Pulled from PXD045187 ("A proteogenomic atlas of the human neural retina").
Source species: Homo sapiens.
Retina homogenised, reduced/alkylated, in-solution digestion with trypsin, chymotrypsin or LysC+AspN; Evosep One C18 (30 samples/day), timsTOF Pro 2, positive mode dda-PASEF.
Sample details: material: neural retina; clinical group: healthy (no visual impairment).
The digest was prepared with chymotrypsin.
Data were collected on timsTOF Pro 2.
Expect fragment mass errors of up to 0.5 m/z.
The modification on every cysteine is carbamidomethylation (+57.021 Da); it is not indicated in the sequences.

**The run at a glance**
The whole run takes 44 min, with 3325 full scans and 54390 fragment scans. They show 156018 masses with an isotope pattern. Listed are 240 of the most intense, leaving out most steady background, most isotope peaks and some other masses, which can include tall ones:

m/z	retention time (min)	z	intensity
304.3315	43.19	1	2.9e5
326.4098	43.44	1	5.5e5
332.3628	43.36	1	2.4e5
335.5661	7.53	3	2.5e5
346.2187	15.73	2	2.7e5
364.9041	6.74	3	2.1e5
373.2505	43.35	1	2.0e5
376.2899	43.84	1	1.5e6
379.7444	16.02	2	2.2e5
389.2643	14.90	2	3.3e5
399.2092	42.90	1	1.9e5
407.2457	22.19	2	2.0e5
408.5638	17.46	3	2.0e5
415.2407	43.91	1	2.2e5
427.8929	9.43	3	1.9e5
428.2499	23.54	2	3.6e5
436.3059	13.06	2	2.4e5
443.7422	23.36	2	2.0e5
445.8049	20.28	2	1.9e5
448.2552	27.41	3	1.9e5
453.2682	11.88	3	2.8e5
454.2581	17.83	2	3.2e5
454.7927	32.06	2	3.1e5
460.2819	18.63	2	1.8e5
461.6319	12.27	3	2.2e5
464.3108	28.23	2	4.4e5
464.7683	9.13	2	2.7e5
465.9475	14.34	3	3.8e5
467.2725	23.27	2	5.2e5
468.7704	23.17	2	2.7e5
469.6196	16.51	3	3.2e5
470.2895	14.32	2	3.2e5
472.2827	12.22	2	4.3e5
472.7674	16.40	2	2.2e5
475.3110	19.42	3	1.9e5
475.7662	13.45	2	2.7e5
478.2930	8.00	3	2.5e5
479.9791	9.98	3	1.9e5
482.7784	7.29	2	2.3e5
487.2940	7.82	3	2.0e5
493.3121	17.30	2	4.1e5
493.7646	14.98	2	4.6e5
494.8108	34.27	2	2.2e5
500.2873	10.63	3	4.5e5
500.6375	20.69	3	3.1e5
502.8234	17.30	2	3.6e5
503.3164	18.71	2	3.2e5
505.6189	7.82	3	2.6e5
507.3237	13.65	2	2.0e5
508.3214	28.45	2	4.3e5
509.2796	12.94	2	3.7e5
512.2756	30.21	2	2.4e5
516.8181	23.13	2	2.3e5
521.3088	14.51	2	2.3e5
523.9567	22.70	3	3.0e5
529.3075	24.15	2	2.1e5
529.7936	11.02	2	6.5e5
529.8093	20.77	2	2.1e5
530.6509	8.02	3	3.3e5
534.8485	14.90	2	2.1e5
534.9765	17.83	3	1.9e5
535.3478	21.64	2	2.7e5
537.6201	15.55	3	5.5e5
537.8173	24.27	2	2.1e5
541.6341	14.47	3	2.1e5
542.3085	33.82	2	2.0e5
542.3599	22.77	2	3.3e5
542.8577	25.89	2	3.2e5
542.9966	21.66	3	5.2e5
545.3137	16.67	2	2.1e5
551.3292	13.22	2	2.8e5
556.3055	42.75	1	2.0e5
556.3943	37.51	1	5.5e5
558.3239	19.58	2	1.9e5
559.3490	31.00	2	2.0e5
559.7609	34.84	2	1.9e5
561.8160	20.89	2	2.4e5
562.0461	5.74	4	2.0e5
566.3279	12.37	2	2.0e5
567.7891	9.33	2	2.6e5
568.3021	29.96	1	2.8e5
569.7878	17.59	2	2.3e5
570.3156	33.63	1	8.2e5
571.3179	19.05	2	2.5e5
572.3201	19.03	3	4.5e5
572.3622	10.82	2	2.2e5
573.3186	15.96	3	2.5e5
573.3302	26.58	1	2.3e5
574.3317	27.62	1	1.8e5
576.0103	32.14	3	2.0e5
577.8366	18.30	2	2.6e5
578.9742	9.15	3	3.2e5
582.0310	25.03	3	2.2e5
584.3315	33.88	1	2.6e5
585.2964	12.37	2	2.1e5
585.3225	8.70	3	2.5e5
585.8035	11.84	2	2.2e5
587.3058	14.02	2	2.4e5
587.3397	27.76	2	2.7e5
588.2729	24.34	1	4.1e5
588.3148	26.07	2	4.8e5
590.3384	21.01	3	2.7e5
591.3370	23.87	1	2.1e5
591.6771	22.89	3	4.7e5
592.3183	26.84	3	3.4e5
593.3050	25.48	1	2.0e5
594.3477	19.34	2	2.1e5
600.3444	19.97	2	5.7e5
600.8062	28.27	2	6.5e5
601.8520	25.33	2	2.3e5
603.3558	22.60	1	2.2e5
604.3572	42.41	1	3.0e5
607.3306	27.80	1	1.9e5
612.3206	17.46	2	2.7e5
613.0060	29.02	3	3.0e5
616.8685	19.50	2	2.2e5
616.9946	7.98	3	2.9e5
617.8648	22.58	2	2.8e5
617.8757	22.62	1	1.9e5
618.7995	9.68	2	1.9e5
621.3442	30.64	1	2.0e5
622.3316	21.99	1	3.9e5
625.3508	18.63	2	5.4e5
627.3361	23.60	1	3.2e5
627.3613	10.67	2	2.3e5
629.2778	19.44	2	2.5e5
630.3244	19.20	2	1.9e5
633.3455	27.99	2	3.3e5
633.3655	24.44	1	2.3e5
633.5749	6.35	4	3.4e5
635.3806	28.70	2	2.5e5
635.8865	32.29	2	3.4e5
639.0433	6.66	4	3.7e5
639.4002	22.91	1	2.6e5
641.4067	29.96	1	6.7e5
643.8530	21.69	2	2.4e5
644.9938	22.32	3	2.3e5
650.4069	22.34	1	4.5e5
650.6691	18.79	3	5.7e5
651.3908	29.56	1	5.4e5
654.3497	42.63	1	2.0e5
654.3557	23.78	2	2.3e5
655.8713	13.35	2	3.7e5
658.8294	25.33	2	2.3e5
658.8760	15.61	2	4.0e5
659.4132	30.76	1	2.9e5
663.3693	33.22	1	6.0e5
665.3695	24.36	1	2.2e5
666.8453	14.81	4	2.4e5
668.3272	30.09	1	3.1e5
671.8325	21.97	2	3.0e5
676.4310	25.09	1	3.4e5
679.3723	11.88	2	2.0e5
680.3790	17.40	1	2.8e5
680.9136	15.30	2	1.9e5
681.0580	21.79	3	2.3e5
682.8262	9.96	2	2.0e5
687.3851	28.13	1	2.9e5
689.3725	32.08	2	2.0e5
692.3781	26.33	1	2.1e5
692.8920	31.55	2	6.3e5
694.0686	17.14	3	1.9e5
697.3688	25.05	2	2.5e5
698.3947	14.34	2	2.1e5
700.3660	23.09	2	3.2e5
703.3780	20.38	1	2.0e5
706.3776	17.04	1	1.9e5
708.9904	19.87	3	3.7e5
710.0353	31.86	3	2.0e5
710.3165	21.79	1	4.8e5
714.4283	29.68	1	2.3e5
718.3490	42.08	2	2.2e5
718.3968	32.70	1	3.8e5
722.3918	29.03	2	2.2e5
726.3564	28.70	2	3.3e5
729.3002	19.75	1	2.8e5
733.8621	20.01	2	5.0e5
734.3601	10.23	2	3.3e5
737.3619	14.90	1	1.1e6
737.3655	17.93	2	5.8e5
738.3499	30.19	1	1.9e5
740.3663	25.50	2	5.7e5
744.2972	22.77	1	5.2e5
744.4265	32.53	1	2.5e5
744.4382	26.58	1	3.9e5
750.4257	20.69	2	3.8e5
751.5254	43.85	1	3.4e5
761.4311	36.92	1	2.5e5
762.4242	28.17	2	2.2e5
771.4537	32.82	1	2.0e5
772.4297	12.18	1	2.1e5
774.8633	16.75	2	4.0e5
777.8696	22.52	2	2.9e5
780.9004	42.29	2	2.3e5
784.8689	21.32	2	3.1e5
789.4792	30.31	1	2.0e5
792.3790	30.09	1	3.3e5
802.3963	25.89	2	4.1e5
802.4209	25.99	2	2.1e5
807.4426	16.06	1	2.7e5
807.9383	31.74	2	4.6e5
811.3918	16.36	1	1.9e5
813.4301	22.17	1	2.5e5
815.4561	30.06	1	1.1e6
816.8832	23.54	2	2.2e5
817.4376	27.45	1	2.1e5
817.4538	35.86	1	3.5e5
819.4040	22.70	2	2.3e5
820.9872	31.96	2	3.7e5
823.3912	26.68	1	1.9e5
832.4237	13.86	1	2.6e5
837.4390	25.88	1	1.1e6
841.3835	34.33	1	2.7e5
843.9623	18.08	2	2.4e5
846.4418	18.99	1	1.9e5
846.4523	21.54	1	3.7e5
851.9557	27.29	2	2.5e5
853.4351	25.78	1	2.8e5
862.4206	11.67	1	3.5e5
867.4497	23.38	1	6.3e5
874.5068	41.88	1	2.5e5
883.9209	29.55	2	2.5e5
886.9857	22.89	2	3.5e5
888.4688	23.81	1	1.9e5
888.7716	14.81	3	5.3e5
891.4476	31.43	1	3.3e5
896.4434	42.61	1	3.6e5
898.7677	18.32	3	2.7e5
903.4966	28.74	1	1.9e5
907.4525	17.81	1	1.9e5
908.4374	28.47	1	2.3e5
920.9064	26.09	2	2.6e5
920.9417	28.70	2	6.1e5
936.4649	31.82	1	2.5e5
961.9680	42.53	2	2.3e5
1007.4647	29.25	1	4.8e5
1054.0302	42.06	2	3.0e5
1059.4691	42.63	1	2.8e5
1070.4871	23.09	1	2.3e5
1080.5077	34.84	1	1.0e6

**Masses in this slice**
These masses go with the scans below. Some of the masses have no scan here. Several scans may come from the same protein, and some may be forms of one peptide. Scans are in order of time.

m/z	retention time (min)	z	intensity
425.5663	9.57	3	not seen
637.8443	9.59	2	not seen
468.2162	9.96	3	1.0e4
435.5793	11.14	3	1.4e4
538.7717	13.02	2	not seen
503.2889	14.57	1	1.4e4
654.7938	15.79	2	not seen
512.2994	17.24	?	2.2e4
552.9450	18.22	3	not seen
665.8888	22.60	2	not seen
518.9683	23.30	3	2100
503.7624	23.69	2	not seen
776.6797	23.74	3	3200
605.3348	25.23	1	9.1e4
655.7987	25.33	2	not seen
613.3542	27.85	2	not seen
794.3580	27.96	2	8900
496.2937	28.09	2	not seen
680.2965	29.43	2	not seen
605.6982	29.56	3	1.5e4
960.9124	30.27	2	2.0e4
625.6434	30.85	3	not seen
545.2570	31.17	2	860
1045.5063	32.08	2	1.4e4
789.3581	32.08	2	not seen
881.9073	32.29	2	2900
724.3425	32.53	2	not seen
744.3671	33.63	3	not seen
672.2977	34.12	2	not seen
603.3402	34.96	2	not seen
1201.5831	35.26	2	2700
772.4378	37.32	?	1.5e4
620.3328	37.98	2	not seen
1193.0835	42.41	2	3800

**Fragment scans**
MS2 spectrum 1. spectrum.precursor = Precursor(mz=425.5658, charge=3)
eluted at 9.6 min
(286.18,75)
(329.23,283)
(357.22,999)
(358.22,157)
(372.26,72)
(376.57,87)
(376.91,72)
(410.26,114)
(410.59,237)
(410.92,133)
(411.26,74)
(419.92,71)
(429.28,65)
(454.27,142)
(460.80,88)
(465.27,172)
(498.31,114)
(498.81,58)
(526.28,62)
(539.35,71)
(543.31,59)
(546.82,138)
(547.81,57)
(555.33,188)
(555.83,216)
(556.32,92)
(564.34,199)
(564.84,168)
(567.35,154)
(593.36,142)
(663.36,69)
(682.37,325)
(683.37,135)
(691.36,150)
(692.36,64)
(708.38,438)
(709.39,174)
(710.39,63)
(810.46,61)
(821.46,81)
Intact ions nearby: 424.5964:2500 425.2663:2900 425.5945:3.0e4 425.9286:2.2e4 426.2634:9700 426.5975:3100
Peak annotations: y4 = 465.27, y5 = 593.36, y6 = 708.38, y7 = 821.46, b2 = 286.18, b3 = 357.22, b4 = 454.27, b5 = 567.35, b6 = 682.37, b7 = 810.46, b9(2+) = 498.31, b10(2+) = 555.33, y6-NH3 = 691.36, b8-H2O(2+) = 460.80, a3 = 329.23, b3 iso1 = 358.22, b6 iso1 = 683.37, y6-NH3 iso1 = 692.36, y6 iso1 = 709.39
Ranked matches:
1. REAPIDKKGNF: 99%
Source protein: Myosin regulatory light chain 12A (MYL12A, P19105) (or a close relative)

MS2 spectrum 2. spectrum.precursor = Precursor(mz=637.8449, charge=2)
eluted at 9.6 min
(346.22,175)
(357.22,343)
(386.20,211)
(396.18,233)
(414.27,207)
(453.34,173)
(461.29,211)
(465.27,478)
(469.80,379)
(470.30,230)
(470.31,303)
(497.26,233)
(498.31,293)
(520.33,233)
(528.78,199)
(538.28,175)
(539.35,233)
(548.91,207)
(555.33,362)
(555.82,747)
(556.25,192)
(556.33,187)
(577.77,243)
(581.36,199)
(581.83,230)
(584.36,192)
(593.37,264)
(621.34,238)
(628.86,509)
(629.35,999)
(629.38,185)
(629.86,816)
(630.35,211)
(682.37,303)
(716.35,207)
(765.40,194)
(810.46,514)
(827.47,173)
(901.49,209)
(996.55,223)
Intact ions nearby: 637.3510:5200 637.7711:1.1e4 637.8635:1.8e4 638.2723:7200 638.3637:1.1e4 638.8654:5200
Same neutral mass as scan 1, in a different charge state and at about the same time. Shared peaks include that scan's b3, b6, b7, b9(2+), b10(2+), y4 and y5.
Peak annotations: y4 = 465.27, y5 = 593.37, b3 = 357.22, b6 = 682.37, b7 = 810.46, b8(2+) = 469.80, b9(2+) = 498.31, b10(2+) = 555.33, y8-NH3 = 901.49, a5 = 539.35, precursor-H2O(2+) = 628.86
Ranked matches:
1. REAPIDKKGNF: 98%
Source protein: Myosin regulatory light chain 12A (MYL12A, P19105) (or a close relative)

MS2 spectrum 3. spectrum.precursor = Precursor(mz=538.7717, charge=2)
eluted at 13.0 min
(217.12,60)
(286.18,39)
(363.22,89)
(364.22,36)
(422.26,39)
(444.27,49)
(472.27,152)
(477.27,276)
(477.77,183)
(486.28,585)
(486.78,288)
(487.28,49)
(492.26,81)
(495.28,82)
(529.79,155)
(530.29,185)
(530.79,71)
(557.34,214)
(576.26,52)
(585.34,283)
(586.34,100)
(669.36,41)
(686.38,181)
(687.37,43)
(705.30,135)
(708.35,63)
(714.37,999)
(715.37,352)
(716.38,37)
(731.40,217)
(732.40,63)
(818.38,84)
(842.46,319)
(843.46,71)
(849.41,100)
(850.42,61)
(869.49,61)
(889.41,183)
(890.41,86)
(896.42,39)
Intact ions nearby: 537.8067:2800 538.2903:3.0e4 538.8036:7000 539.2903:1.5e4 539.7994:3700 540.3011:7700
Peak annotations: y3 = 363.22, y4 = 492.26, b2 = 286.18, b3 = 472.27, b4 = 585.34, b5 = 714.37, b6 = 842.46, b7(2+) = 486.28, y2-H2O = 217.12, a3 = 444.27, a4 = 557.34, a5 = 686.38, precursor-H2O(2+) = 529.79, b4 iso1 = 586.34, b5 iso1 = 715.37, b6 iso1 = 843.46
Ranked matches:
1. REWLEKES: 99%
Source protein: Thiosulfate:glutathione sulfurtransferase (TSTD1, Q8NFU3)

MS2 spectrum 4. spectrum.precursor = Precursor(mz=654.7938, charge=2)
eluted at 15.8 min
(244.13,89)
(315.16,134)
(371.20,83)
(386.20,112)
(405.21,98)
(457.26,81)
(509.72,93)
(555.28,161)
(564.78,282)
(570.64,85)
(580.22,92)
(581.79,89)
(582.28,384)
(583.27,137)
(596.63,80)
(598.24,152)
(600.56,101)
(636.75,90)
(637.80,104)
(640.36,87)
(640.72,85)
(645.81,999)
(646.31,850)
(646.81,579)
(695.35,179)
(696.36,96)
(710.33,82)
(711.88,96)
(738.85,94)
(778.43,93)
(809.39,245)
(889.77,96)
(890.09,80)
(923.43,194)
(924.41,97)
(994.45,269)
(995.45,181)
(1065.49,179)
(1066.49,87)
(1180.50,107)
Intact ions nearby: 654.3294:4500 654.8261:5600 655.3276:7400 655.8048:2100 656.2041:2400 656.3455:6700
Peak annotations: y4 = 582.28, y5 = 695.35, y6 = 809.39, y6(2+) = 405.21, y7 = 923.43, y8 = 994.45, y9 = 1065.49, y10 = 1180.50, b2 = 244.13, b3 = 315.16, b4 = 386.20, b7-NH3 = 710.33, precursor-H2O(2+) = 645.81, y4 iso1 = 583.27, y5 iso1 = 696.36, y7 iso1 = 924.41, y9 iso1 = 1066.49
Ranked matches:
1. QDAANNLREDY: 99%
Source protein: Protein disulfide-isomerase A4 (PDIA4, P13667)

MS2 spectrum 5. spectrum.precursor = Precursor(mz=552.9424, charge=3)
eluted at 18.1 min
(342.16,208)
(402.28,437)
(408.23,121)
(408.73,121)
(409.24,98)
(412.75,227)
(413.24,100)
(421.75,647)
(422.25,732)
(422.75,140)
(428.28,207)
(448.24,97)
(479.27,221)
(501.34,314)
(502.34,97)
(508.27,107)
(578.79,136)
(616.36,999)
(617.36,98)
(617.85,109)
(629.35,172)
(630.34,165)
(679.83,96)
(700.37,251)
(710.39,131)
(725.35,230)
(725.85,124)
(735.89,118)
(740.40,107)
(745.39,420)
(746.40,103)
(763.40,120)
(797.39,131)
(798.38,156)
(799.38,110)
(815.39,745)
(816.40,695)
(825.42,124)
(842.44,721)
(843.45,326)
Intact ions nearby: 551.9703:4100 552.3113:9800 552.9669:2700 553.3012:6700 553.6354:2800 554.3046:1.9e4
Peak annotations: y3 = 402.28, y4 = 501.34, y5 = 616.36, y6 = 745.39, y7 = 842.44, y7(2+) = 421.75, y8(2+) = 479.27, y13(2+) = 735.89, b4 = 428.28, b7 = 700.37, b8 = 815.39, b8(2+) = 408.23, b11(2+) = 578.79, y7-NH3 = 825.42, b8-H2O = 797.39, y4 iso1 = 502.34, y5 iso1 = 617.36, y6 iso1 = 746.40, y7 iso1 = 843.45
Ranked matches:
1. GEKLNGTDPEDVIRN: 99%
Source protein: Myosin regulatory light chain 12A (MYL12A, P19105) (or a close relative)

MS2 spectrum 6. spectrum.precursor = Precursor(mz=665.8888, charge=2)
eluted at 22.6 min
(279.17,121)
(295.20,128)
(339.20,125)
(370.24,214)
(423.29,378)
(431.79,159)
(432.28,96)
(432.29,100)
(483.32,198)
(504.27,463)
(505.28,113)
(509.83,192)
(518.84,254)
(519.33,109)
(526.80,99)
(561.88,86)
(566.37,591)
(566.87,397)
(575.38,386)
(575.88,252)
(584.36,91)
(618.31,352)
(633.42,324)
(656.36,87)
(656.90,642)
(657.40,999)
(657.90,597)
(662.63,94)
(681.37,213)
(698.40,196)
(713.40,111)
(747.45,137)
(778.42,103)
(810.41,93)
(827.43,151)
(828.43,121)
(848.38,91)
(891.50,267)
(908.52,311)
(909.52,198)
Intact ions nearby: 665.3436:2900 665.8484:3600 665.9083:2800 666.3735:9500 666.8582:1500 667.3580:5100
Peak annotations: y2 = 295.20, y3 = 423.29, y5 = 633.42, y6 = 747.45, b5 = 584.36, b6 = 698.40, b8 = 908.52, b9(2+) = 518.84, b10(2+) = 575.38, y4-NH3 = 519.33, b3-H2O = 339.20, b5-H2O = 566.37, b6-NH3 = 681.37, b7-NH3 = 778.42, b8-NH3 = 891.50, precursor-H2O(2+) = 656.90, b8 iso1 = 909.52
Ranked matches:
1. QVEKVNPIKLY: 99%
Source protein: Synaptic vesicle membrane protein VAT-1 homolog-like (VAT1L, Q9HCJ6)

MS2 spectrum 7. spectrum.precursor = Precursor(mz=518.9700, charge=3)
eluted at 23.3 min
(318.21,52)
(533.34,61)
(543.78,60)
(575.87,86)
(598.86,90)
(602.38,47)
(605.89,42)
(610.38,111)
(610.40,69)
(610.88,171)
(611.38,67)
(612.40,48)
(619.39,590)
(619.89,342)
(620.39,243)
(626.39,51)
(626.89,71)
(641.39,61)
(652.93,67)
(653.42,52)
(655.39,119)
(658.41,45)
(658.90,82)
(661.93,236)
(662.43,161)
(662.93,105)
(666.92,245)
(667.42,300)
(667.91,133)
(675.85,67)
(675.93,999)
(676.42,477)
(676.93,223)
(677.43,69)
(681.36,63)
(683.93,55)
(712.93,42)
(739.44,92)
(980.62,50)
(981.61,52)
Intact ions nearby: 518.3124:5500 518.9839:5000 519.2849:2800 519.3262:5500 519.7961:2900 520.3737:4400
Peak annotations: y2 = 318.21, b10(2+) = 575.87, b12(2+) = 675.93, b11-H2O(2+) = 610.38, b12-H2O(2+) = 666.92, y5 or b11(2+) = 619.39
Ranked matches:
1. NQKKIKPVVDSLW: 85%
Source protein: Synaptic vesicle membrane protein VAT-1 homolog-like (VAT1L, Q9HCJ6)

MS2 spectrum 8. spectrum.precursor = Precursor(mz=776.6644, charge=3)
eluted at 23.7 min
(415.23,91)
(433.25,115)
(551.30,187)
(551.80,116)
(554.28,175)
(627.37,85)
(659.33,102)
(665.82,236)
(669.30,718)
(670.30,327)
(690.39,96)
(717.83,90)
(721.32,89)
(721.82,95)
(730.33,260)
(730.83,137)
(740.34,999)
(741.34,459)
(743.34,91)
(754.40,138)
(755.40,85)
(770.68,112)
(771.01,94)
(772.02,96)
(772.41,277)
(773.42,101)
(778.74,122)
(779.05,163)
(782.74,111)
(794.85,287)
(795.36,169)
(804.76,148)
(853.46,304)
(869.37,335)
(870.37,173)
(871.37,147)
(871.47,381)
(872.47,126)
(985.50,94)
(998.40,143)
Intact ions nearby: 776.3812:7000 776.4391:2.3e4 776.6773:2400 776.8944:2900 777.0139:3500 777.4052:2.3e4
Peak annotations: y4 = 554.28, y5 = 669.30, y6 = 740.34, y7 = 869.37, y8 = 998.40, y13(2+) = 779.05, b3 = 433.25, b5 = 659.33, b6 = 772.41, b7 = 871.47, b8 = 985.50, b11(2+) = 665.82, b12(2+) = 730.33, b13(2+) = 794.85, b3-H2O = 415.23, b6-H2O = 754.40, b7-H2O = 853.46, precursor-H2O(3+) = 771.01, y5 iso1 = 670.30, y6 iso1 = 741.34, b6 iso1 = 773.42, y7 iso1 = 870.37, b7 iso1 = 872.47
Ranked matches:
1. EFRPELVNDDDEEADDTRY: 99%
Source protein: Zinc finger CCCH domain-containing protein 15 (ZC3H15, Q8WU90)

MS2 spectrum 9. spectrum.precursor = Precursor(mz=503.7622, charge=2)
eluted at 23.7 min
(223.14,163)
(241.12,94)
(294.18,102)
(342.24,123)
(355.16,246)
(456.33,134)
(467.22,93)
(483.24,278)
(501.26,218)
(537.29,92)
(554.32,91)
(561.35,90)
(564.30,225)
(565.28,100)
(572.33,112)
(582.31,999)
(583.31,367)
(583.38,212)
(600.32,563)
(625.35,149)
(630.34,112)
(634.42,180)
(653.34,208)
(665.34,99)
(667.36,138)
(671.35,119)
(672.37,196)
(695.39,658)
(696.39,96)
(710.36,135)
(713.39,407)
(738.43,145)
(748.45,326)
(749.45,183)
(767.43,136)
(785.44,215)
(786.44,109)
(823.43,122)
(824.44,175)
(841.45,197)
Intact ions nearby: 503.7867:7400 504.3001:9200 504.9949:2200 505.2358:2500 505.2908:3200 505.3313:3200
Peak annotations: y2 = 223.14, y3 = 294.18, y6 = 634.42, y7 = 748.45, b4 = 501.26, b5 = 600.32, b6 = 713.39, b8 = 841.45, b2-H2O = 241.12, b3-H2O = 355.16, b4-H2O = 483.24, b5-H2O = 582.31, b6-H2O = 695.39, b7-NH3 = 767.43, b8-H2O = 823.43, b8-NH3 = 824.44, a5 = 572.33, b5-H2O iso1 = 583.31, y7 iso1 = 749.45
Ranked matches:
1. EENKVIAGF: 99%
Source protein: Synaptic vesicle membrane protein VAT-1 homolog-like (VAT1L, Q9HCJ6)

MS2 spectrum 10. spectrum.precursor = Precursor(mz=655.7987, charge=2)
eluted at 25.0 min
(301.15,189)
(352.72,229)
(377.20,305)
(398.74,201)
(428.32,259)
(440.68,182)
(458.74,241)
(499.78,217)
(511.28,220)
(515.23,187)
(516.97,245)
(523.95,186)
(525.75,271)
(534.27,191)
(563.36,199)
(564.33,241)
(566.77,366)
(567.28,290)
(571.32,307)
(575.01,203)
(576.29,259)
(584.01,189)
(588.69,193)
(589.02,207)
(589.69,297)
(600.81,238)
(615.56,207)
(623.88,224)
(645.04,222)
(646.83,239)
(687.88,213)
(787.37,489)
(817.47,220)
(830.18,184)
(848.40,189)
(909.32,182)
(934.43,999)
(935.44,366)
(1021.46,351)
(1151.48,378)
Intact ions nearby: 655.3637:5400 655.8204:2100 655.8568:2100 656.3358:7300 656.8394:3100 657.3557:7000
Peak annotations: y4 = 377.20, b7 = 787.37, b8 = 934.43, b9 = 1021.46, b9(2+) = 511.28, precursor-H2O(2+) = 646.83, b8 iso1 = 935.44
Ranked matches:
1. KIPDDMSFSEAA: 60%
Source protein: Synaptic vesicle membrane protein VAT-1 homolog-like (VAT1L, Q9HCJ6), if the peptide is right

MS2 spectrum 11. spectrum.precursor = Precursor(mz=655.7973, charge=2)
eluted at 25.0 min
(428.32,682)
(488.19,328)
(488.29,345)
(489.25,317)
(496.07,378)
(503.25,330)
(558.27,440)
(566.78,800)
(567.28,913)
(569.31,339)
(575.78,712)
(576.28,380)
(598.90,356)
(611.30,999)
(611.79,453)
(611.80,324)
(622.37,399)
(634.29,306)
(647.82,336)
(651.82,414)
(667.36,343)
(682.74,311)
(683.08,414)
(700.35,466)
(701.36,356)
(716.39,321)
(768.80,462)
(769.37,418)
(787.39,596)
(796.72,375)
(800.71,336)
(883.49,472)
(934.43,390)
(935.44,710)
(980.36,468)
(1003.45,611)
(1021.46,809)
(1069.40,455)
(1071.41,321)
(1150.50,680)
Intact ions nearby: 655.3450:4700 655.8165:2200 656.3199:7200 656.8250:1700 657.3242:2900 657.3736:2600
Peak annotations: y6 = 611.30, y10 = 1069.40, b5 = 569.31, b6 = 700.35, b7 = 787.39, b8 = 934.43, b9 = 1021.46, b10 = 1150.50, b7-H2O = 769.37
Ranked matches:
1. KIPDDMSFSEAA: 99%
Source protein: Synaptic vesicle membrane protein VAT-1 homolog-like (VAT1L, Q9HCJ6)

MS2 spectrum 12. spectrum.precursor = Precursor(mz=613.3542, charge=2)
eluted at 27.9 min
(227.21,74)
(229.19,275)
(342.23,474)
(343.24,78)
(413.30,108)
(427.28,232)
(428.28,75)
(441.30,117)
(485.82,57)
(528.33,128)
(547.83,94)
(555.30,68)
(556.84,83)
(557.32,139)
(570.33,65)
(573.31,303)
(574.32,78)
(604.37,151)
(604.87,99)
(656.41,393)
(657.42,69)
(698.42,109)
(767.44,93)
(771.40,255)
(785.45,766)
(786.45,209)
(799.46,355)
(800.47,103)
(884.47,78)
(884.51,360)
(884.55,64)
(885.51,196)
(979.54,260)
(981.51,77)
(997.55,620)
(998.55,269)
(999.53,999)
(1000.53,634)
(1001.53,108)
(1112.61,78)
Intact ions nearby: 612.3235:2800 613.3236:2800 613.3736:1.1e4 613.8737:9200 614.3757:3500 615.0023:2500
Peak annotations: y2 = 229.19, y4 = 427.28, y5 = 528.33, y6 = 656.41, y7 = 785.45, y8 = 884.51, y9 = 999.53, y10 = 1112.61, y10(2+) = 556.84, b2 = 227.21, b3 = 342.23, b4 = 441.30, b5 = 570.33, b6 = 698.42, b7 = 799.46, b9 = 997.55, y7-H2O = 767.44, y9-H2O = 981.51, b9-H2O = 979.54, a4 = 413.30, b10(2+) or y10-H2O(2+) = 547.83, precursor-H2O(2+) = 604.37, y4 iso1 = 428.28, y6 iso1 = 657.42, y7 iso1 = 786.45, b7 iso1 = 800.47, b9 iso1 = 998.55, y9 iso1 = 1000.53
Ranked matches:
1. ILDVEKTPTPL: 99%
Source protein: Synaptic vesicle membrane protein VAT-1 homolog-like (VAT1L, Q9HCJ6)

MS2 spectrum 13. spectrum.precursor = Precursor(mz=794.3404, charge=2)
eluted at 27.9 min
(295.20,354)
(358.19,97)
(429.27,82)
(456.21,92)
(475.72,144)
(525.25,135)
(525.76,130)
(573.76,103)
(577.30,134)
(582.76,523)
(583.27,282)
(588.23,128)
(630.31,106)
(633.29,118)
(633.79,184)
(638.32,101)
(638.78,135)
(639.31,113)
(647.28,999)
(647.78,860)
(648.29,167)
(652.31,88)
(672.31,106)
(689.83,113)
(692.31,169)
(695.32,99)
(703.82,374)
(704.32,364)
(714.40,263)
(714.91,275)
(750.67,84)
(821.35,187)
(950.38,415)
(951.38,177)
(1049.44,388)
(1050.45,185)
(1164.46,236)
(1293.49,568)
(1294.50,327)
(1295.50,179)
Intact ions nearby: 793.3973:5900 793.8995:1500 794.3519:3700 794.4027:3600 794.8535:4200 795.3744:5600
Peak annotations: y2 = 295.20, y5 = 638.32, b5 = 577.30, b6 = 692.31, b7 = 821.35, b8 = 950.38, b8(2+) = 475.72, b9 = 1049.44, b9(2+) = 525.25, b10 = 1164.46, b10(2+) = 582.76, b11 = 1293.49, b11(2+) = 647.28, b12(2+) = 703.82, b8 iso1 = 951.38, b9 iso1 = 1050.45, b11 iso1 = 1294.50
Ranked matches:
1. GDRFTDEEVDELY: 99%
Source protein: Myosin regulatory light chain 12A (MYL12A, P19105) (or a close relative)

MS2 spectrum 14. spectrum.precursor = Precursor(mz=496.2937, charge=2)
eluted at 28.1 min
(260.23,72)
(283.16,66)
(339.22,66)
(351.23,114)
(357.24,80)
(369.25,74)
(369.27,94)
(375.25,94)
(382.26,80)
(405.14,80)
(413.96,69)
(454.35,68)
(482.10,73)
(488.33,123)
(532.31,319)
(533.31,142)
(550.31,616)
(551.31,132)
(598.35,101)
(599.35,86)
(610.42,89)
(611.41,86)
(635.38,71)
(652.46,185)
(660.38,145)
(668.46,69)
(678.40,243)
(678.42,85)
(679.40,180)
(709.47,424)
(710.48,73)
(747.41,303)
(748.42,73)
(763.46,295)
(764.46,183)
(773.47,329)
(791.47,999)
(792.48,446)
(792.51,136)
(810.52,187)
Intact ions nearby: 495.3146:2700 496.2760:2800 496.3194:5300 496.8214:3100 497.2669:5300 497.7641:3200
Peak annotations: y2 = 283.16, y5 = 550.31, y6 = 678.40, y7 = 791.47, b6 = 652.46, b7 = 709.47, b8 = 810.52, y6-H2O = 660.38, b6-NH3 = 635.38, y5 iso1 = 551.31, b7 iso1 = 710.48, y7 iso1 = 792.48
Ranked matches:
1. SLLKPLGTY: 99%
Source protein: Synaptic vesicle membrane protein VAT-1 homolog-like (VAT1L, Q9HCJ6)

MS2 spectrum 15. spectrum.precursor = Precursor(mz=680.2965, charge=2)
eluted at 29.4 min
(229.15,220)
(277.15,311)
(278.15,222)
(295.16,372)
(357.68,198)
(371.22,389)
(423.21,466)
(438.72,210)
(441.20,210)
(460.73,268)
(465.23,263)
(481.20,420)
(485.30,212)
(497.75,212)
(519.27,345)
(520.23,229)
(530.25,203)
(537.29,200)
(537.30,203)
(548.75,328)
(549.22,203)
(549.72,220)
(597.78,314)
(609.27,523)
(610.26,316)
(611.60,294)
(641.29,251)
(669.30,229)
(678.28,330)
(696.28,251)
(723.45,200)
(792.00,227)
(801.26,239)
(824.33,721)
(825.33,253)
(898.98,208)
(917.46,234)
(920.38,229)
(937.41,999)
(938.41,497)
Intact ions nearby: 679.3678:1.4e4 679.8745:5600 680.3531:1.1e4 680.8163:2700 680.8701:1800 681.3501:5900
Peak annotations: y2 = 295.16, y3 = 423.21, b4 = 481.20, b5 = 609.27, b6 = 696.28, b7 = 824.33, b8 = 937.41, y2-H2O = 277.15, y4-NH3 = 519.27, b6-H2O = 678.28, b8-NH3 = 920.38, b7 iso1 = 825.33, b8 iso1 = 938.41
Ranked matches:
1. AM(ox)FDQSQIQEF: 90%
2. SMFDQSQIQEF: 5%
Different peptides fit this precursor.
Source protein: Myosin regulatory light chain 12A (MYL12A, P19105) (or a close relative)

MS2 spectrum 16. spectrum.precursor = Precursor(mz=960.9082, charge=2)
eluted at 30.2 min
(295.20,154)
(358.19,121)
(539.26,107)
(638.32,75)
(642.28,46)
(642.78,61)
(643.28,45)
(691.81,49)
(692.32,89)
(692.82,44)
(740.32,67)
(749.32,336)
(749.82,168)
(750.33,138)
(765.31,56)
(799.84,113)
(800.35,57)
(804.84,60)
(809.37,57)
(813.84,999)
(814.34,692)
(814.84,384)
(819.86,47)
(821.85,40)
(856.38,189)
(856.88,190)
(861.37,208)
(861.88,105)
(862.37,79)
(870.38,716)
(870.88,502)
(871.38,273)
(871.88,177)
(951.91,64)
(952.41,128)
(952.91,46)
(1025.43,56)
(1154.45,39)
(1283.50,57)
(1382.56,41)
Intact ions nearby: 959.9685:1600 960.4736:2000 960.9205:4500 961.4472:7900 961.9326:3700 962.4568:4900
Relative to scan 13, the neutral mass is about 333.14 Da heavier. Shared peaks include scan 13's y2 and y5. Moved by the same mass, divided by the ion's charge: that scan's b6 to 1025.43 (b9 here), b7 to 1154.45 (b10 here), b8 to 1283.50 (b11 here), b8(2+) to 642.28 (b11(2+) here), b9 to 1382.56 (b12 here).
Peak annotations: y2 = 295.20, y4 = 539.26, y5 = 638.32, b7 = 809.37, b9 = 1025.43, b10 = 1154.45, b11 = 1283.50, b11(2+) = 642.28, b12 = 1382.56, b12(2+) = 691.81, b14(2+) = 813.84, b15(2+) = 870.38, b15-H2O(2+) = 861.37, b13(2+) or y6-H2O = 749.32, precursor-H2O(2+) = 951.91
Ranked matches:
1. TTMGDRFTDEEVDELY: 99%
Source protein: Myosin regulatory light chain 12A (MYL12A, P19105) (or a close relative)

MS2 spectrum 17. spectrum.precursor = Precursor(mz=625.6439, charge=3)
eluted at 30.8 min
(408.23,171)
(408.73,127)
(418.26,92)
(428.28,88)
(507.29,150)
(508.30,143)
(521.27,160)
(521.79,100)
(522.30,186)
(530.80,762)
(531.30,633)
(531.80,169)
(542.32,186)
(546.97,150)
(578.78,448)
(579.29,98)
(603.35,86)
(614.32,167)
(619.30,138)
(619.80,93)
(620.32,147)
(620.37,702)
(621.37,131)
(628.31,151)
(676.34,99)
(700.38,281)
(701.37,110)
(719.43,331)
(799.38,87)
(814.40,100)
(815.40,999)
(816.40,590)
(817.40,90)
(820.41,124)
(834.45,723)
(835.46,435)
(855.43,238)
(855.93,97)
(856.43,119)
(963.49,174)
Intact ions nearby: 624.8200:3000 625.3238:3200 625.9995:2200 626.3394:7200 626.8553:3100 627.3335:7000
Compared with scan 5, the neutral mass is about 218.10 Da heavier. The peaks in common include that scan's b4, b7, b8, b8(2+) and b11(2+). Shifted by that mass, divided by the ion's charge: scan 5's y3 to 620.37 (y5 here), y4 to 719.43 (y6 here), y5 to 834.45 (y7 here), y6 to 963.49 (y8 here), y7(2+) to 530.80 (y9(2+) here).
Peak annotations: y4 = 507.29, y5 = 620.37, y6 = 719.43, y7 = 834.45, y8 = 963.49, y9(2+) = 530.80, b4 = 428.28, b5 = 542.32, b7 = 700.38, b8 = 815.40, b8(2+) = 408.23, b10(2+) = 521.27, b11(2+) = 578.78, b12(2+) = 628.31, b16(2+) = 855.43, y5-NH3 = 603.35, y5 iso1 = 621.37, b7 iso1 = 701.37, b8 iso1 = 816.40, y7 iso1 = 835.46
Ranked matches:
1. GEKLNGTDPEDVIRNAF: 99%
Source protein: Myosin regulatory light chain 12A (MYL12A, P19105) (or a close relative)

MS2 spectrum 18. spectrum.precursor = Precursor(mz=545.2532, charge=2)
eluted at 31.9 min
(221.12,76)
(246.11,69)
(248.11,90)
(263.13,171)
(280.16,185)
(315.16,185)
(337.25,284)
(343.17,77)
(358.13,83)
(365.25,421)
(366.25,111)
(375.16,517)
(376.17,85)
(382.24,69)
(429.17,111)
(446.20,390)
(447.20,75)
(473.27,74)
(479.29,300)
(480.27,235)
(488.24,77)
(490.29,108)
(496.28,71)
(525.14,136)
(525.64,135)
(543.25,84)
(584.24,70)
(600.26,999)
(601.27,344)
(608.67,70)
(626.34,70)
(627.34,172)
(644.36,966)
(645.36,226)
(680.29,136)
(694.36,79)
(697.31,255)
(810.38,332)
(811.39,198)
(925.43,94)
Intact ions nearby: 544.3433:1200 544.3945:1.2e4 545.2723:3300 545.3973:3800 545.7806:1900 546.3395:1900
Peak annotations: y2 = 280.16, y4 = 490.29, y6 = 644.36, b2 = 246.11, b3 = 375.16, b4 = 446.20, b5 = 543.25, b6 = 600.26, b7 = 697.31, b8 = 810.38, y2-NH3 = 263.13, y4-NH3 = 473.27, y6-H2O = 626.34, y6-NH3 = 627.34, b3-NH3 = 358.13, b4-NH3 = 429.17, b5-H2O = 525.14, b7-NH3 = 680.29, b4 iso1 = 447.20, b6 iso1 = 601.27, y6 iso1 = 645.36, b8 iso1 = 811.39
Ranked matches:
1. MNEAPGPINF: 99%
Source protein: Myosin regulatory light chain 12A (MYL12A, P19105) (or a close relative)

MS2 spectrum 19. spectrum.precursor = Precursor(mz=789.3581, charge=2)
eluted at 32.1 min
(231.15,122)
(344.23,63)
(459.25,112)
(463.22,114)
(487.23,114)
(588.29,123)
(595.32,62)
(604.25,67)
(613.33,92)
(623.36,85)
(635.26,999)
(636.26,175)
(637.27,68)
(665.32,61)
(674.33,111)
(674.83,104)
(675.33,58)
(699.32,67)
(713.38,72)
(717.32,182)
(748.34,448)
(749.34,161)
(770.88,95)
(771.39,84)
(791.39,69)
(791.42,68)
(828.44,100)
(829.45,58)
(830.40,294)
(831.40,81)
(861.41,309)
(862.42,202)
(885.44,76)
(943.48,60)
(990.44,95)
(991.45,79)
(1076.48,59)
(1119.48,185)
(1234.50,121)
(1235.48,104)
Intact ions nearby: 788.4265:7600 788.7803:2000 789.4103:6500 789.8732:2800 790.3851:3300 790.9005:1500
Peak annotations: y4 = 463.22, y6 = 635.26, y7 = 748.34, y8 = 861.41, y9 = 990.44, y10 = 1119.48, y11 = 1234.50, y12(2+) = 674.33, b2 = 231.15, b3 = 344.23, b4 = 459.25, b5 = 588.29, b6 = 717.32, b7 = 830.40, b8 = 943.48, y12-H2O(2+) = 665.32, b6-H2O = 699.32, y6 iso1 = 636.26, y7 iso1 = 749.34, b7 iso1 = 831.40, y8 iso1 = 862.42, y11 iso1 = 1235.48
Ranked matches:
1. MVIDEELLGDGHSY: 99%
Source protein: Proteasome subunit beta type-4 (PSMB4, P28070)

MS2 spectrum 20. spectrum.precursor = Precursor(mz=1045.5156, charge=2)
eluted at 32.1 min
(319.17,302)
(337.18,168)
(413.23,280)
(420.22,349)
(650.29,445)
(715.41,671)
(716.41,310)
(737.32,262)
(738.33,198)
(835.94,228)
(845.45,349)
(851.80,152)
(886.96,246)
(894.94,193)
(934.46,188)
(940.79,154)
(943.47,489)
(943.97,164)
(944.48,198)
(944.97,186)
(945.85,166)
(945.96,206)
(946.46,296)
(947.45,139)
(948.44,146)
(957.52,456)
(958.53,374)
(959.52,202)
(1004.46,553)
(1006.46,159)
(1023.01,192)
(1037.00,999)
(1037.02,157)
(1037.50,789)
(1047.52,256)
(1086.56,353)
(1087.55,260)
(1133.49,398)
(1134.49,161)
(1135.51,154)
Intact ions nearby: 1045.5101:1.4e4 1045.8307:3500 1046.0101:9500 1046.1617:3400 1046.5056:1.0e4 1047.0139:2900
Peak annotations: y2 = 319.17, y3 = 420.22, y5 = 650.29, y6 = 737.32, y8 = 947.45, y9 = 1004.46, y10 = 1133.49, y16(2+) = 894.94, y17(2+) = 945.96, b7 = 715.41, b9 = 957.52, b10 = 1086.56, b16(2+) = 835.94, b18(2+) = 943.47, b4-H2O = 413.23, precursor-H2O(2+) = 1037.00, precursor-NH3(2+) = 1037.50, b7 iso1 = 716.41, b10 iso1 = 1087.55, y10 iso1 = 1134.49
Ranked matches:
1. TVTEKGVEIEGPLSTETNW: 99%
Source protein: Proteasome subunit beta type-4 (PSMB4, P28070)

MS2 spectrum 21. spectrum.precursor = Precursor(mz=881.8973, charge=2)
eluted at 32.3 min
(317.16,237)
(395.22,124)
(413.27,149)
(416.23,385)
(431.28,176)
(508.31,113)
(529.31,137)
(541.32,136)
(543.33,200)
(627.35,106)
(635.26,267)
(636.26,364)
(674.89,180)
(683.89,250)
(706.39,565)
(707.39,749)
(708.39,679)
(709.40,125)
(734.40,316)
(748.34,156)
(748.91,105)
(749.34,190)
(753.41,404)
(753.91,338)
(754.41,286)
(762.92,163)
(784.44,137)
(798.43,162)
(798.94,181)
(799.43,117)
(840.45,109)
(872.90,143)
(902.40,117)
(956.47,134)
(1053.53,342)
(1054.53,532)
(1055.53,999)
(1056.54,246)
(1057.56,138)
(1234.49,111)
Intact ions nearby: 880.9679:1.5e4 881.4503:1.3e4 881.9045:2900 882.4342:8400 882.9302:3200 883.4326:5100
Against scan 19, the neutral mass is about 185.08 Da heavier. Shared peaks include scan 19's y6, y7 and y11. Moved by the same mass: scan 19's b2 to 416.23 (b4 here), b3 to 529.31 (b5 here), b6 to 902.40 (b8 here).
Peak annotations: y6 = 635.26, y7 = 748.34, y8(2+) = 431.28, y11 = 1234.49, b3 = 317.16, b4 = 416.23, b5 = 529.31, b8 = 902.40, b6-NH3 = 627.35, precursor-H2O(2+) = 872.90
Ranked matches:
1. GQMVIDEELLGDGHSY: 90%
Source protein: Proteasome subunit beta type-4 (PSMB4, P28070)

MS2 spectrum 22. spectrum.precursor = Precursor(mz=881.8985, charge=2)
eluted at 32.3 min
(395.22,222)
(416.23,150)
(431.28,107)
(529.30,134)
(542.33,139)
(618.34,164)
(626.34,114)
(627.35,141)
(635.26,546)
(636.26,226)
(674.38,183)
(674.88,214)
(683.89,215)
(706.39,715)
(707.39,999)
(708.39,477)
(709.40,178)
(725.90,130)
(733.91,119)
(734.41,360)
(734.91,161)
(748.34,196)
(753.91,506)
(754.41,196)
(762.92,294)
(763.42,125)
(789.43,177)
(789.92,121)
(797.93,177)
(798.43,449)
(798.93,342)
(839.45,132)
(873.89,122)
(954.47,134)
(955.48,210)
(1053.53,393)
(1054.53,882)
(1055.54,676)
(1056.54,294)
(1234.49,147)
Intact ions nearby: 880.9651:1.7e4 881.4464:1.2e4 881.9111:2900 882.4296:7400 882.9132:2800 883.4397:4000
Same precursor as scan 21 and at about the same time. Shared peaks include that scan's b4, b5, y6, y7, y8(2+) and y11.
Peak annotations: y6 = 635.26, y7 = 748.34, y8(2+) = 431.28, y11 = 1234.49, y12(2+) = 674.38, y14(2+) = 789.43, b4 = 416.23, b5 = 529.30, b6-H2O = 626.34, b6-NH3 = 627.35, y6 iso1 = 636.26
Ranked matches:
1. GQMVIDEELLGDGHSY: 90%
Source protein: Proteasome subunit beta type-4 (PSMB4, P28070)

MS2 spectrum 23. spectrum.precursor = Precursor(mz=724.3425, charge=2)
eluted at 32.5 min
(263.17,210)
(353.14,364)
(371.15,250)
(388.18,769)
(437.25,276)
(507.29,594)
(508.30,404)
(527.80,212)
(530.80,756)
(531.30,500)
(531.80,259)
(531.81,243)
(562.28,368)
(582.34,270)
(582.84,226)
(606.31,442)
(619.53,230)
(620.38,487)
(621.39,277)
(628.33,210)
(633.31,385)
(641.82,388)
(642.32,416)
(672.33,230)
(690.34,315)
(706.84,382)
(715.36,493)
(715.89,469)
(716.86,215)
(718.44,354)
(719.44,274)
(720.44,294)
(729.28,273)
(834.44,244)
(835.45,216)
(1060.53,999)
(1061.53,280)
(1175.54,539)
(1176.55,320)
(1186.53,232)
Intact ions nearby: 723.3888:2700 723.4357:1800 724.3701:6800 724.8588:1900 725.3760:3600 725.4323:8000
Against scan 17, this peptide measures about 427.24 Da lighter. Recurring here: that scan's y4, y5, y6, y7 and y9(2+). Moved by the same mass, divided by the ion's charge: that scan's b8 to 388.18 (b4 here), b16(2+) to 641.82 (b12(2+) here).
Peak annotations: y4 = 507.29, y5 = 620.38, y6 = 719.44, y7 = 834.44, y9 = 1060.53, y9(2+) = 530.80, y10 = 1175.54, b4 = 388.18, b7 = 729.28, b11(2+) = 606.31, b12(2+) = 641.82, b4-NH3 = 371.15, precursor-H2O(2+) = 715.36, y9 iso1 = 1061.53, y10 iso1 = 1176.55
Ranked matches:
1. NGTDPEDVIRNAF: 99%
Source protein: Myosin regulatory light chain 12A (MYL12A, P19105) (or a close relative)

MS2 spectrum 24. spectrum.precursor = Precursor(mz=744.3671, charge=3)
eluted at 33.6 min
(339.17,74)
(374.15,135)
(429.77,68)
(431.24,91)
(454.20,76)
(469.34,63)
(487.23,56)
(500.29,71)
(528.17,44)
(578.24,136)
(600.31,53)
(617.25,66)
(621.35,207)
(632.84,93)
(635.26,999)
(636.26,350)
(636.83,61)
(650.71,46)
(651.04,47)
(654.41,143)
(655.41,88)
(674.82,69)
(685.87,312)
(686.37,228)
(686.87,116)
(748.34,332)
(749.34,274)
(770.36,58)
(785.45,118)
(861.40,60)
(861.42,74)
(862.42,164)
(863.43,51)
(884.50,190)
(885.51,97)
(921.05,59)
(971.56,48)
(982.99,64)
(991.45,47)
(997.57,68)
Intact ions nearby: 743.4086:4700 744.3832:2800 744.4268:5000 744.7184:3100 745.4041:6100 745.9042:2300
Relative to scan 22, this peptide measures about 468.30 Da heavier. The peaks in common include that scan's y6, y7 and y8(2+). Shifted by that mass: that scan's b4 to 884.50 (b8 here), b5 to 997.57 (b9 here).
Peak annotations: y5 = 578.24, y6 = 635.26, y7 = 748.34, y8 = 861.42, y8(2+) = 431.24, b4 = 469.34, b6 = 654.41, b7 = 785.45, b8 = 884.50, b9 = 997.57, b11(2+) = 621.35, b12(2+) = 685.87, y6-H2O = 617.25, b3-NH3 = 339.17, y6 iso1 = 636.26, b8 iso1 = 885.51
Ranked matches:
1. KQVLGQMVIDEELLGDGHSY: 99%
Source protein: Proteasome subunit beta type-4 (PSMB4, P28070)

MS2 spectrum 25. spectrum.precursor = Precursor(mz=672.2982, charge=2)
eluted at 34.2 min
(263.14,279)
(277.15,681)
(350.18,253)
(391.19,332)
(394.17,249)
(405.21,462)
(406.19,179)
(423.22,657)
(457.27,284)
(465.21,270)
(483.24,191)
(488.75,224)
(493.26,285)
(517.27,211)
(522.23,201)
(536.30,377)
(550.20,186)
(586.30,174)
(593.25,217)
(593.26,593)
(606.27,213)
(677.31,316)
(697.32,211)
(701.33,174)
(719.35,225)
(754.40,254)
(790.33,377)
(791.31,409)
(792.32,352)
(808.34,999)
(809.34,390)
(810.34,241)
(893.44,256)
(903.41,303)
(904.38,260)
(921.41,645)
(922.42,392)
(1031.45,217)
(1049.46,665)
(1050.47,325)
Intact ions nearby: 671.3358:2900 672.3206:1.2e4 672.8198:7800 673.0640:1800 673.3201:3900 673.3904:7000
Compared with scan 15, this peptide measures about 16.00 Da lighter. Recurring here: that scan's y3. Shifted by that mass: scan 15's b4 to 465.21, b5 to 593.26, b7 to 808.34, b8 to 921.41.
Peak annotations: y3 = 423.22, y4 = 536.30, b3 = 350.18, b4 = 465.21, b5 = 593.26, b7 = 808.34, b8 = 921.41, b9 = 1049.46, y2-H2O = 277.15, b7-H2O = 790.33, b7-NH3 = 791.31, b8-H2O = 903.41, b9-H2O = 1031.45, a8 = 893.44, b7 iso1 = 809.34, b8 iso1 = 922.42, b9 iso1 = 1050.47
Ranked matches:
1. AMFDQSQIQEF: 99%
Source protein: Myosin regulatory light chain 12A (MYL12A, P19105) (or a close relative)

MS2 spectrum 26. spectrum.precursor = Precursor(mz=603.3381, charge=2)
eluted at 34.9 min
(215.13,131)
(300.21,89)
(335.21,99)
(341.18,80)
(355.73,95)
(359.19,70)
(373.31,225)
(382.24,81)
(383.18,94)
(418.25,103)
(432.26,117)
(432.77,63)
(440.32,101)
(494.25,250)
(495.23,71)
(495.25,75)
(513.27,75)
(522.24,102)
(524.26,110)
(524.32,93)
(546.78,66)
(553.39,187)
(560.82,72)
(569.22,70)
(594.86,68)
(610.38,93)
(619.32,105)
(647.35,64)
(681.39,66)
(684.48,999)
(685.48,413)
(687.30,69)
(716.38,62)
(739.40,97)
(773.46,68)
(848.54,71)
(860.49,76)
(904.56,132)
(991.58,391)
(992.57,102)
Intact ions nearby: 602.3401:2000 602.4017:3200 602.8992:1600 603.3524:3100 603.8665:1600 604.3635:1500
Peak annotations: y3 = 373.31, y6 = 684.48, y8 = 904.56, y9 = 991.58, b2 = 215.13, b4 = 359.19, b5 = 522.24, b6 = 619.32, b4-H2O = 341.18, a5 = 494.25, y6 iso1 = 685.48, y9 iso1 = 992.57
Ranked matches:
1. DVSGYPTIKIL: 99%
Source protein: Protein disulfide-isomerase A4 (PDIA4, P13667)

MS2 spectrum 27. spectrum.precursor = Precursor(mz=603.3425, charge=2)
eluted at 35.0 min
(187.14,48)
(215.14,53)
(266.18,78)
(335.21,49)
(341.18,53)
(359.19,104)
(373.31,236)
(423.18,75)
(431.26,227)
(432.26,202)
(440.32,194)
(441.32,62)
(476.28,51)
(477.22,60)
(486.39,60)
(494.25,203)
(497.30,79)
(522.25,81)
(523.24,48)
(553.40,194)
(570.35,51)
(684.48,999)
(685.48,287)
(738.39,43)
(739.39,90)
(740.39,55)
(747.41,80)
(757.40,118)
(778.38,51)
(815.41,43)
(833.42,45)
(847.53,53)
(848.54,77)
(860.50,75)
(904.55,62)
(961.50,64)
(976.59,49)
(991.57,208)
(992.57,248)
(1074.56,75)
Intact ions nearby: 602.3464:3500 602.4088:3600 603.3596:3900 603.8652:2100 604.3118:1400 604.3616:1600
Same precursor as scan 26 and at about the same time. Shared peaks include that scan's b2, b4, b5, y3, y6, y8 and y9.
Peak annotations: y3 = 373.31, y4 = 486.39, y6 = 684.48, y7 = 847.53, y8 = 904.55, y9 = 991.57, b2 = 215.14, b4 = 359.19, b5 = 522.25, b8 = 833.42, b9 = 961.50, b10 = 1074.56, y5-NH3 = 570.35, b4-H2O = 341.18, b8-H2O = 815.41, a2 = 187.14, a5 = 494.25, y6 iso1 = 685.48
Ranked matches:
1. DVSGYPTIKIL: 99%
Source protein: Protein disulfide-isomerase A4 (PDIA4, P13667)

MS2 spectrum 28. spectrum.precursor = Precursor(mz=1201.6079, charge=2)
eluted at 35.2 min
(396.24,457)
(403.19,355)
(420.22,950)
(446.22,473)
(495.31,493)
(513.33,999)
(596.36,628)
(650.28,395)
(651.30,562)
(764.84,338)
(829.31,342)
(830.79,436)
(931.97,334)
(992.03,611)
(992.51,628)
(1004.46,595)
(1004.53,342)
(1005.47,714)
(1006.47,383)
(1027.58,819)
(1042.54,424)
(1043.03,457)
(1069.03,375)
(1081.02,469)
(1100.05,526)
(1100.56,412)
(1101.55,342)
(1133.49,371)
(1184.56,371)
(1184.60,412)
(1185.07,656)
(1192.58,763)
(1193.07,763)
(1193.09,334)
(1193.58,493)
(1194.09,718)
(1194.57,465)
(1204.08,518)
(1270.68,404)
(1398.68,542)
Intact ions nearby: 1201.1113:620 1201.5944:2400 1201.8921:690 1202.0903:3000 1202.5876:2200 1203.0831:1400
Compared with scan 20, the neutral mass is about 312.18 Da heavier. The peaks in common include scan 20's y3, y5, y9 and y10. Shifted by that mass: scan 20's b7 to 1027.58 (b10 here), b10 to 1398.68 (b13 here).
Peak annotations: y3 = 420.22, y5 = 650.28, y9 = 1004.46, y10 = 1133.49, y20(2+) = 1081.02, b5 = 513.33, b10 = 1027.58, b13 = 1398.68, b4-H2O = 396.24, b5-H2O = 495.31, b6-H2O = 596.36, precursor-H2O(2+) = 1192.58
Ranked matches:
1. QIATVTEKGVEIEGPLSTETNW: 90%
Source protein: Proteasome subunit beta type-4 (PSMB4, P28070)

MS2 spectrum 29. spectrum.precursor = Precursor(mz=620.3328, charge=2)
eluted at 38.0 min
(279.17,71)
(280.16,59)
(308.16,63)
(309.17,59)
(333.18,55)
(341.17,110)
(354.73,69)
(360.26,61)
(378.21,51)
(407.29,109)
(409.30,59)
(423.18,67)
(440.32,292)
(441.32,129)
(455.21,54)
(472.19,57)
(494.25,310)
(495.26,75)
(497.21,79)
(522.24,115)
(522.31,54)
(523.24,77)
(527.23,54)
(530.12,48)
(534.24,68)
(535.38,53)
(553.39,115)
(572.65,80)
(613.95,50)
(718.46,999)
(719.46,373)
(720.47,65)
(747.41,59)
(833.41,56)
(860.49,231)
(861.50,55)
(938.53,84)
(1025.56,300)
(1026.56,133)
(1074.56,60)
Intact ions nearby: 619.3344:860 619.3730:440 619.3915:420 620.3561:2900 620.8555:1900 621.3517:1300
Peak annotations: y2 = 279.17, y3 = 407.29, y6 = 718.46, y8 = 938.53, y9 = 1025.56, b5 = 522.24, b8 = 833.41, b10 = 1074.56, b4-H2O = 341.17, a5 = 494.25, y6 iso1 = 719.46, y9 iso1 = 1026.56
Ranked matches:
1. DVSGYPTLKIF: 99%
Source protein: Protein disulfide-isomerase A4 (PDIA4, P13667)

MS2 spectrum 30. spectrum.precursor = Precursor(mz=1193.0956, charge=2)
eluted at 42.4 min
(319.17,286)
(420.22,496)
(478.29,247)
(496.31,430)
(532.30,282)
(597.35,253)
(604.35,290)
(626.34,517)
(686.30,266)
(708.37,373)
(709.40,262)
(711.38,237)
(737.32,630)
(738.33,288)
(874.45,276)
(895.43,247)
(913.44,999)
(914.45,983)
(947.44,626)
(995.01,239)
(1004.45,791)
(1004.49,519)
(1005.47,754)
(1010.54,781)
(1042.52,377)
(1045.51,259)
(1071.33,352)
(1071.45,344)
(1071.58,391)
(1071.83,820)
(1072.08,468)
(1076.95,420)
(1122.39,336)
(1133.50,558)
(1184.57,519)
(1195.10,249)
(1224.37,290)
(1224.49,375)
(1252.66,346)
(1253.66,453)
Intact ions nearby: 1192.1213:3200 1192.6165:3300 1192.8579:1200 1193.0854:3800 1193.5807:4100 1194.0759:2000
Relative to scan 28, the neutral mass is about 17.02 Da lighter. The peaks in common include that scan's y3, y9 and y10. Moved by the same mass: that scan's b5 to 496.31, b10 to 1010.54.
Peak annotations: y2 = 319.17, y3 = 420.22, y6 = 737.32, y8 = 947.44, y9 = 1004.45, y10 = 1133.50, y16(2+) = 895.43, y18(2+) = 995.01, y19(2+) = 1045.51, b5 = 496.31, b6 = 597.35, b10 = 1010.54, b12 = 1252.66, y4-NH3 = 532.30, b5-H2O = 478.29, b7-H2O = 708.37, y6 iso1 = 738.33
Ranked matches:
1. (pyro)-QIATVTEKGVEIEGPLSTETNW: 99%
Source protein: Proteasome subunit beta type-4 (PSMB4, P28070)

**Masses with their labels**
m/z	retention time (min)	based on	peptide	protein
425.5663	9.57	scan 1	REAPIDKKGNF	MYL12A (or a close relative)
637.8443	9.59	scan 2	REAPIDKKGNF	MYL12A (or a close relative)
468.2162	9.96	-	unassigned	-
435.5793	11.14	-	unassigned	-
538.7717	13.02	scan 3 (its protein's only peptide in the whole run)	REWLEKES	TSTD1 (rests on one peptide)
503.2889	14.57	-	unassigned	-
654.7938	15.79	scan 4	QDAANNLREDY	PDIA4
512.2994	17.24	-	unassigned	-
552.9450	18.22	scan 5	GEKLNGTDPEDVIRN	MYL12A (or a close relative)
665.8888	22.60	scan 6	QVEKVNPIKLY	VAT1L
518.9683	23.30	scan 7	NQKKIKPVVDSLW	VAT1L
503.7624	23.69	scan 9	EENKVIAGF	VAT1L
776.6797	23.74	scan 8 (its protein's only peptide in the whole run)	EFRPELVNDDDEEADDTRY	ZC3H15 (rests on one peptide)
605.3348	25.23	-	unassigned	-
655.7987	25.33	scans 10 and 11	KIPDDMSFSEAA	VAT1L
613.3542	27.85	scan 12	ILDVEKTPTPL	VAT1L
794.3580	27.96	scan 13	GDRFTDEEVDELY	MYL12A (or a close relative)
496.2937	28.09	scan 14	SLLKPLGTY	VAT1L
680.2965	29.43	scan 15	AM(ox)FDQSQIQEF	MYL12A (or a close relative)
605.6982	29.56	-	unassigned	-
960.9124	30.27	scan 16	TTMGDRFTDEEVDELY	MYL12A (or a close relative)
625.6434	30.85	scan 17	GEKLNGTDPEDVIRNAF	MYL12A (or a close relative)
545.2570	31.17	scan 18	MNEAPGPINF	MYL12A (or a close relative)
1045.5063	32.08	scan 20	TVTEKGVEIEGPLSTETNW	PSMB4
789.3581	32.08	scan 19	MVIDEELLGDGHSY	PSMB4
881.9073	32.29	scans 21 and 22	GQMVIDEELLGDGHSY	PSMB4
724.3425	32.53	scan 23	NGTDPEDVIRNAF	MYL12A (or a close relative)
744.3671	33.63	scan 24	KQVLGQMVIDEELLGDGHSY	PSMB4
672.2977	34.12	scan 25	AMFDQSQIQEF	MYL12A (or a close relative)
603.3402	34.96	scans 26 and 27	DVSGYPTIKIL	PDIA4
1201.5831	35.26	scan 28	QIATVTEKGVEIEGPLSTETNW	PSMB4
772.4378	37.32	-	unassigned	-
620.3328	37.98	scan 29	DVSGYPTLKIF	PDIA4
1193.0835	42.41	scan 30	(pyro)-QIATVTEKGVEIEGPLSTETNW	PSMB4

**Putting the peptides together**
- Scans 1, 2, 5, 13, 15, 16, 17, 18, 23 and 25: 8 peptides of Myosin regulatory light chain 12A (MYL12A, P19105). These scans cover residues 23-33, 73-82, 90-106 and 127-153 of its 171 residues. Each could also come from a close relative.
- Scans 4, 26, 27 and 29: 3 peptides of Protein disulfide-isomerase A4 (PDIA4, P13667). These scans cover residues 133-143, 248-258 and 324-334 of its 645 residues.
- Scans 6, 7, 9, 11, 12 and 14: 6 peptides of Synaptic vesicle membrane protein VAT-1 homolog-like (VAT1L, Q9HCJ6). These scans cover residues 148-159, 264-272, 297-316, 343-355 and 377-387 of its 419 residues. Scan 10 may belong here too.
- Scans 19, 20, 21, 22, 24, 28 and 30: 5 peptides of Proteasome subunit beta type-4 (PSMB4, P28070). These scans cover residues 109-128 and 233-254 of its 264 residues.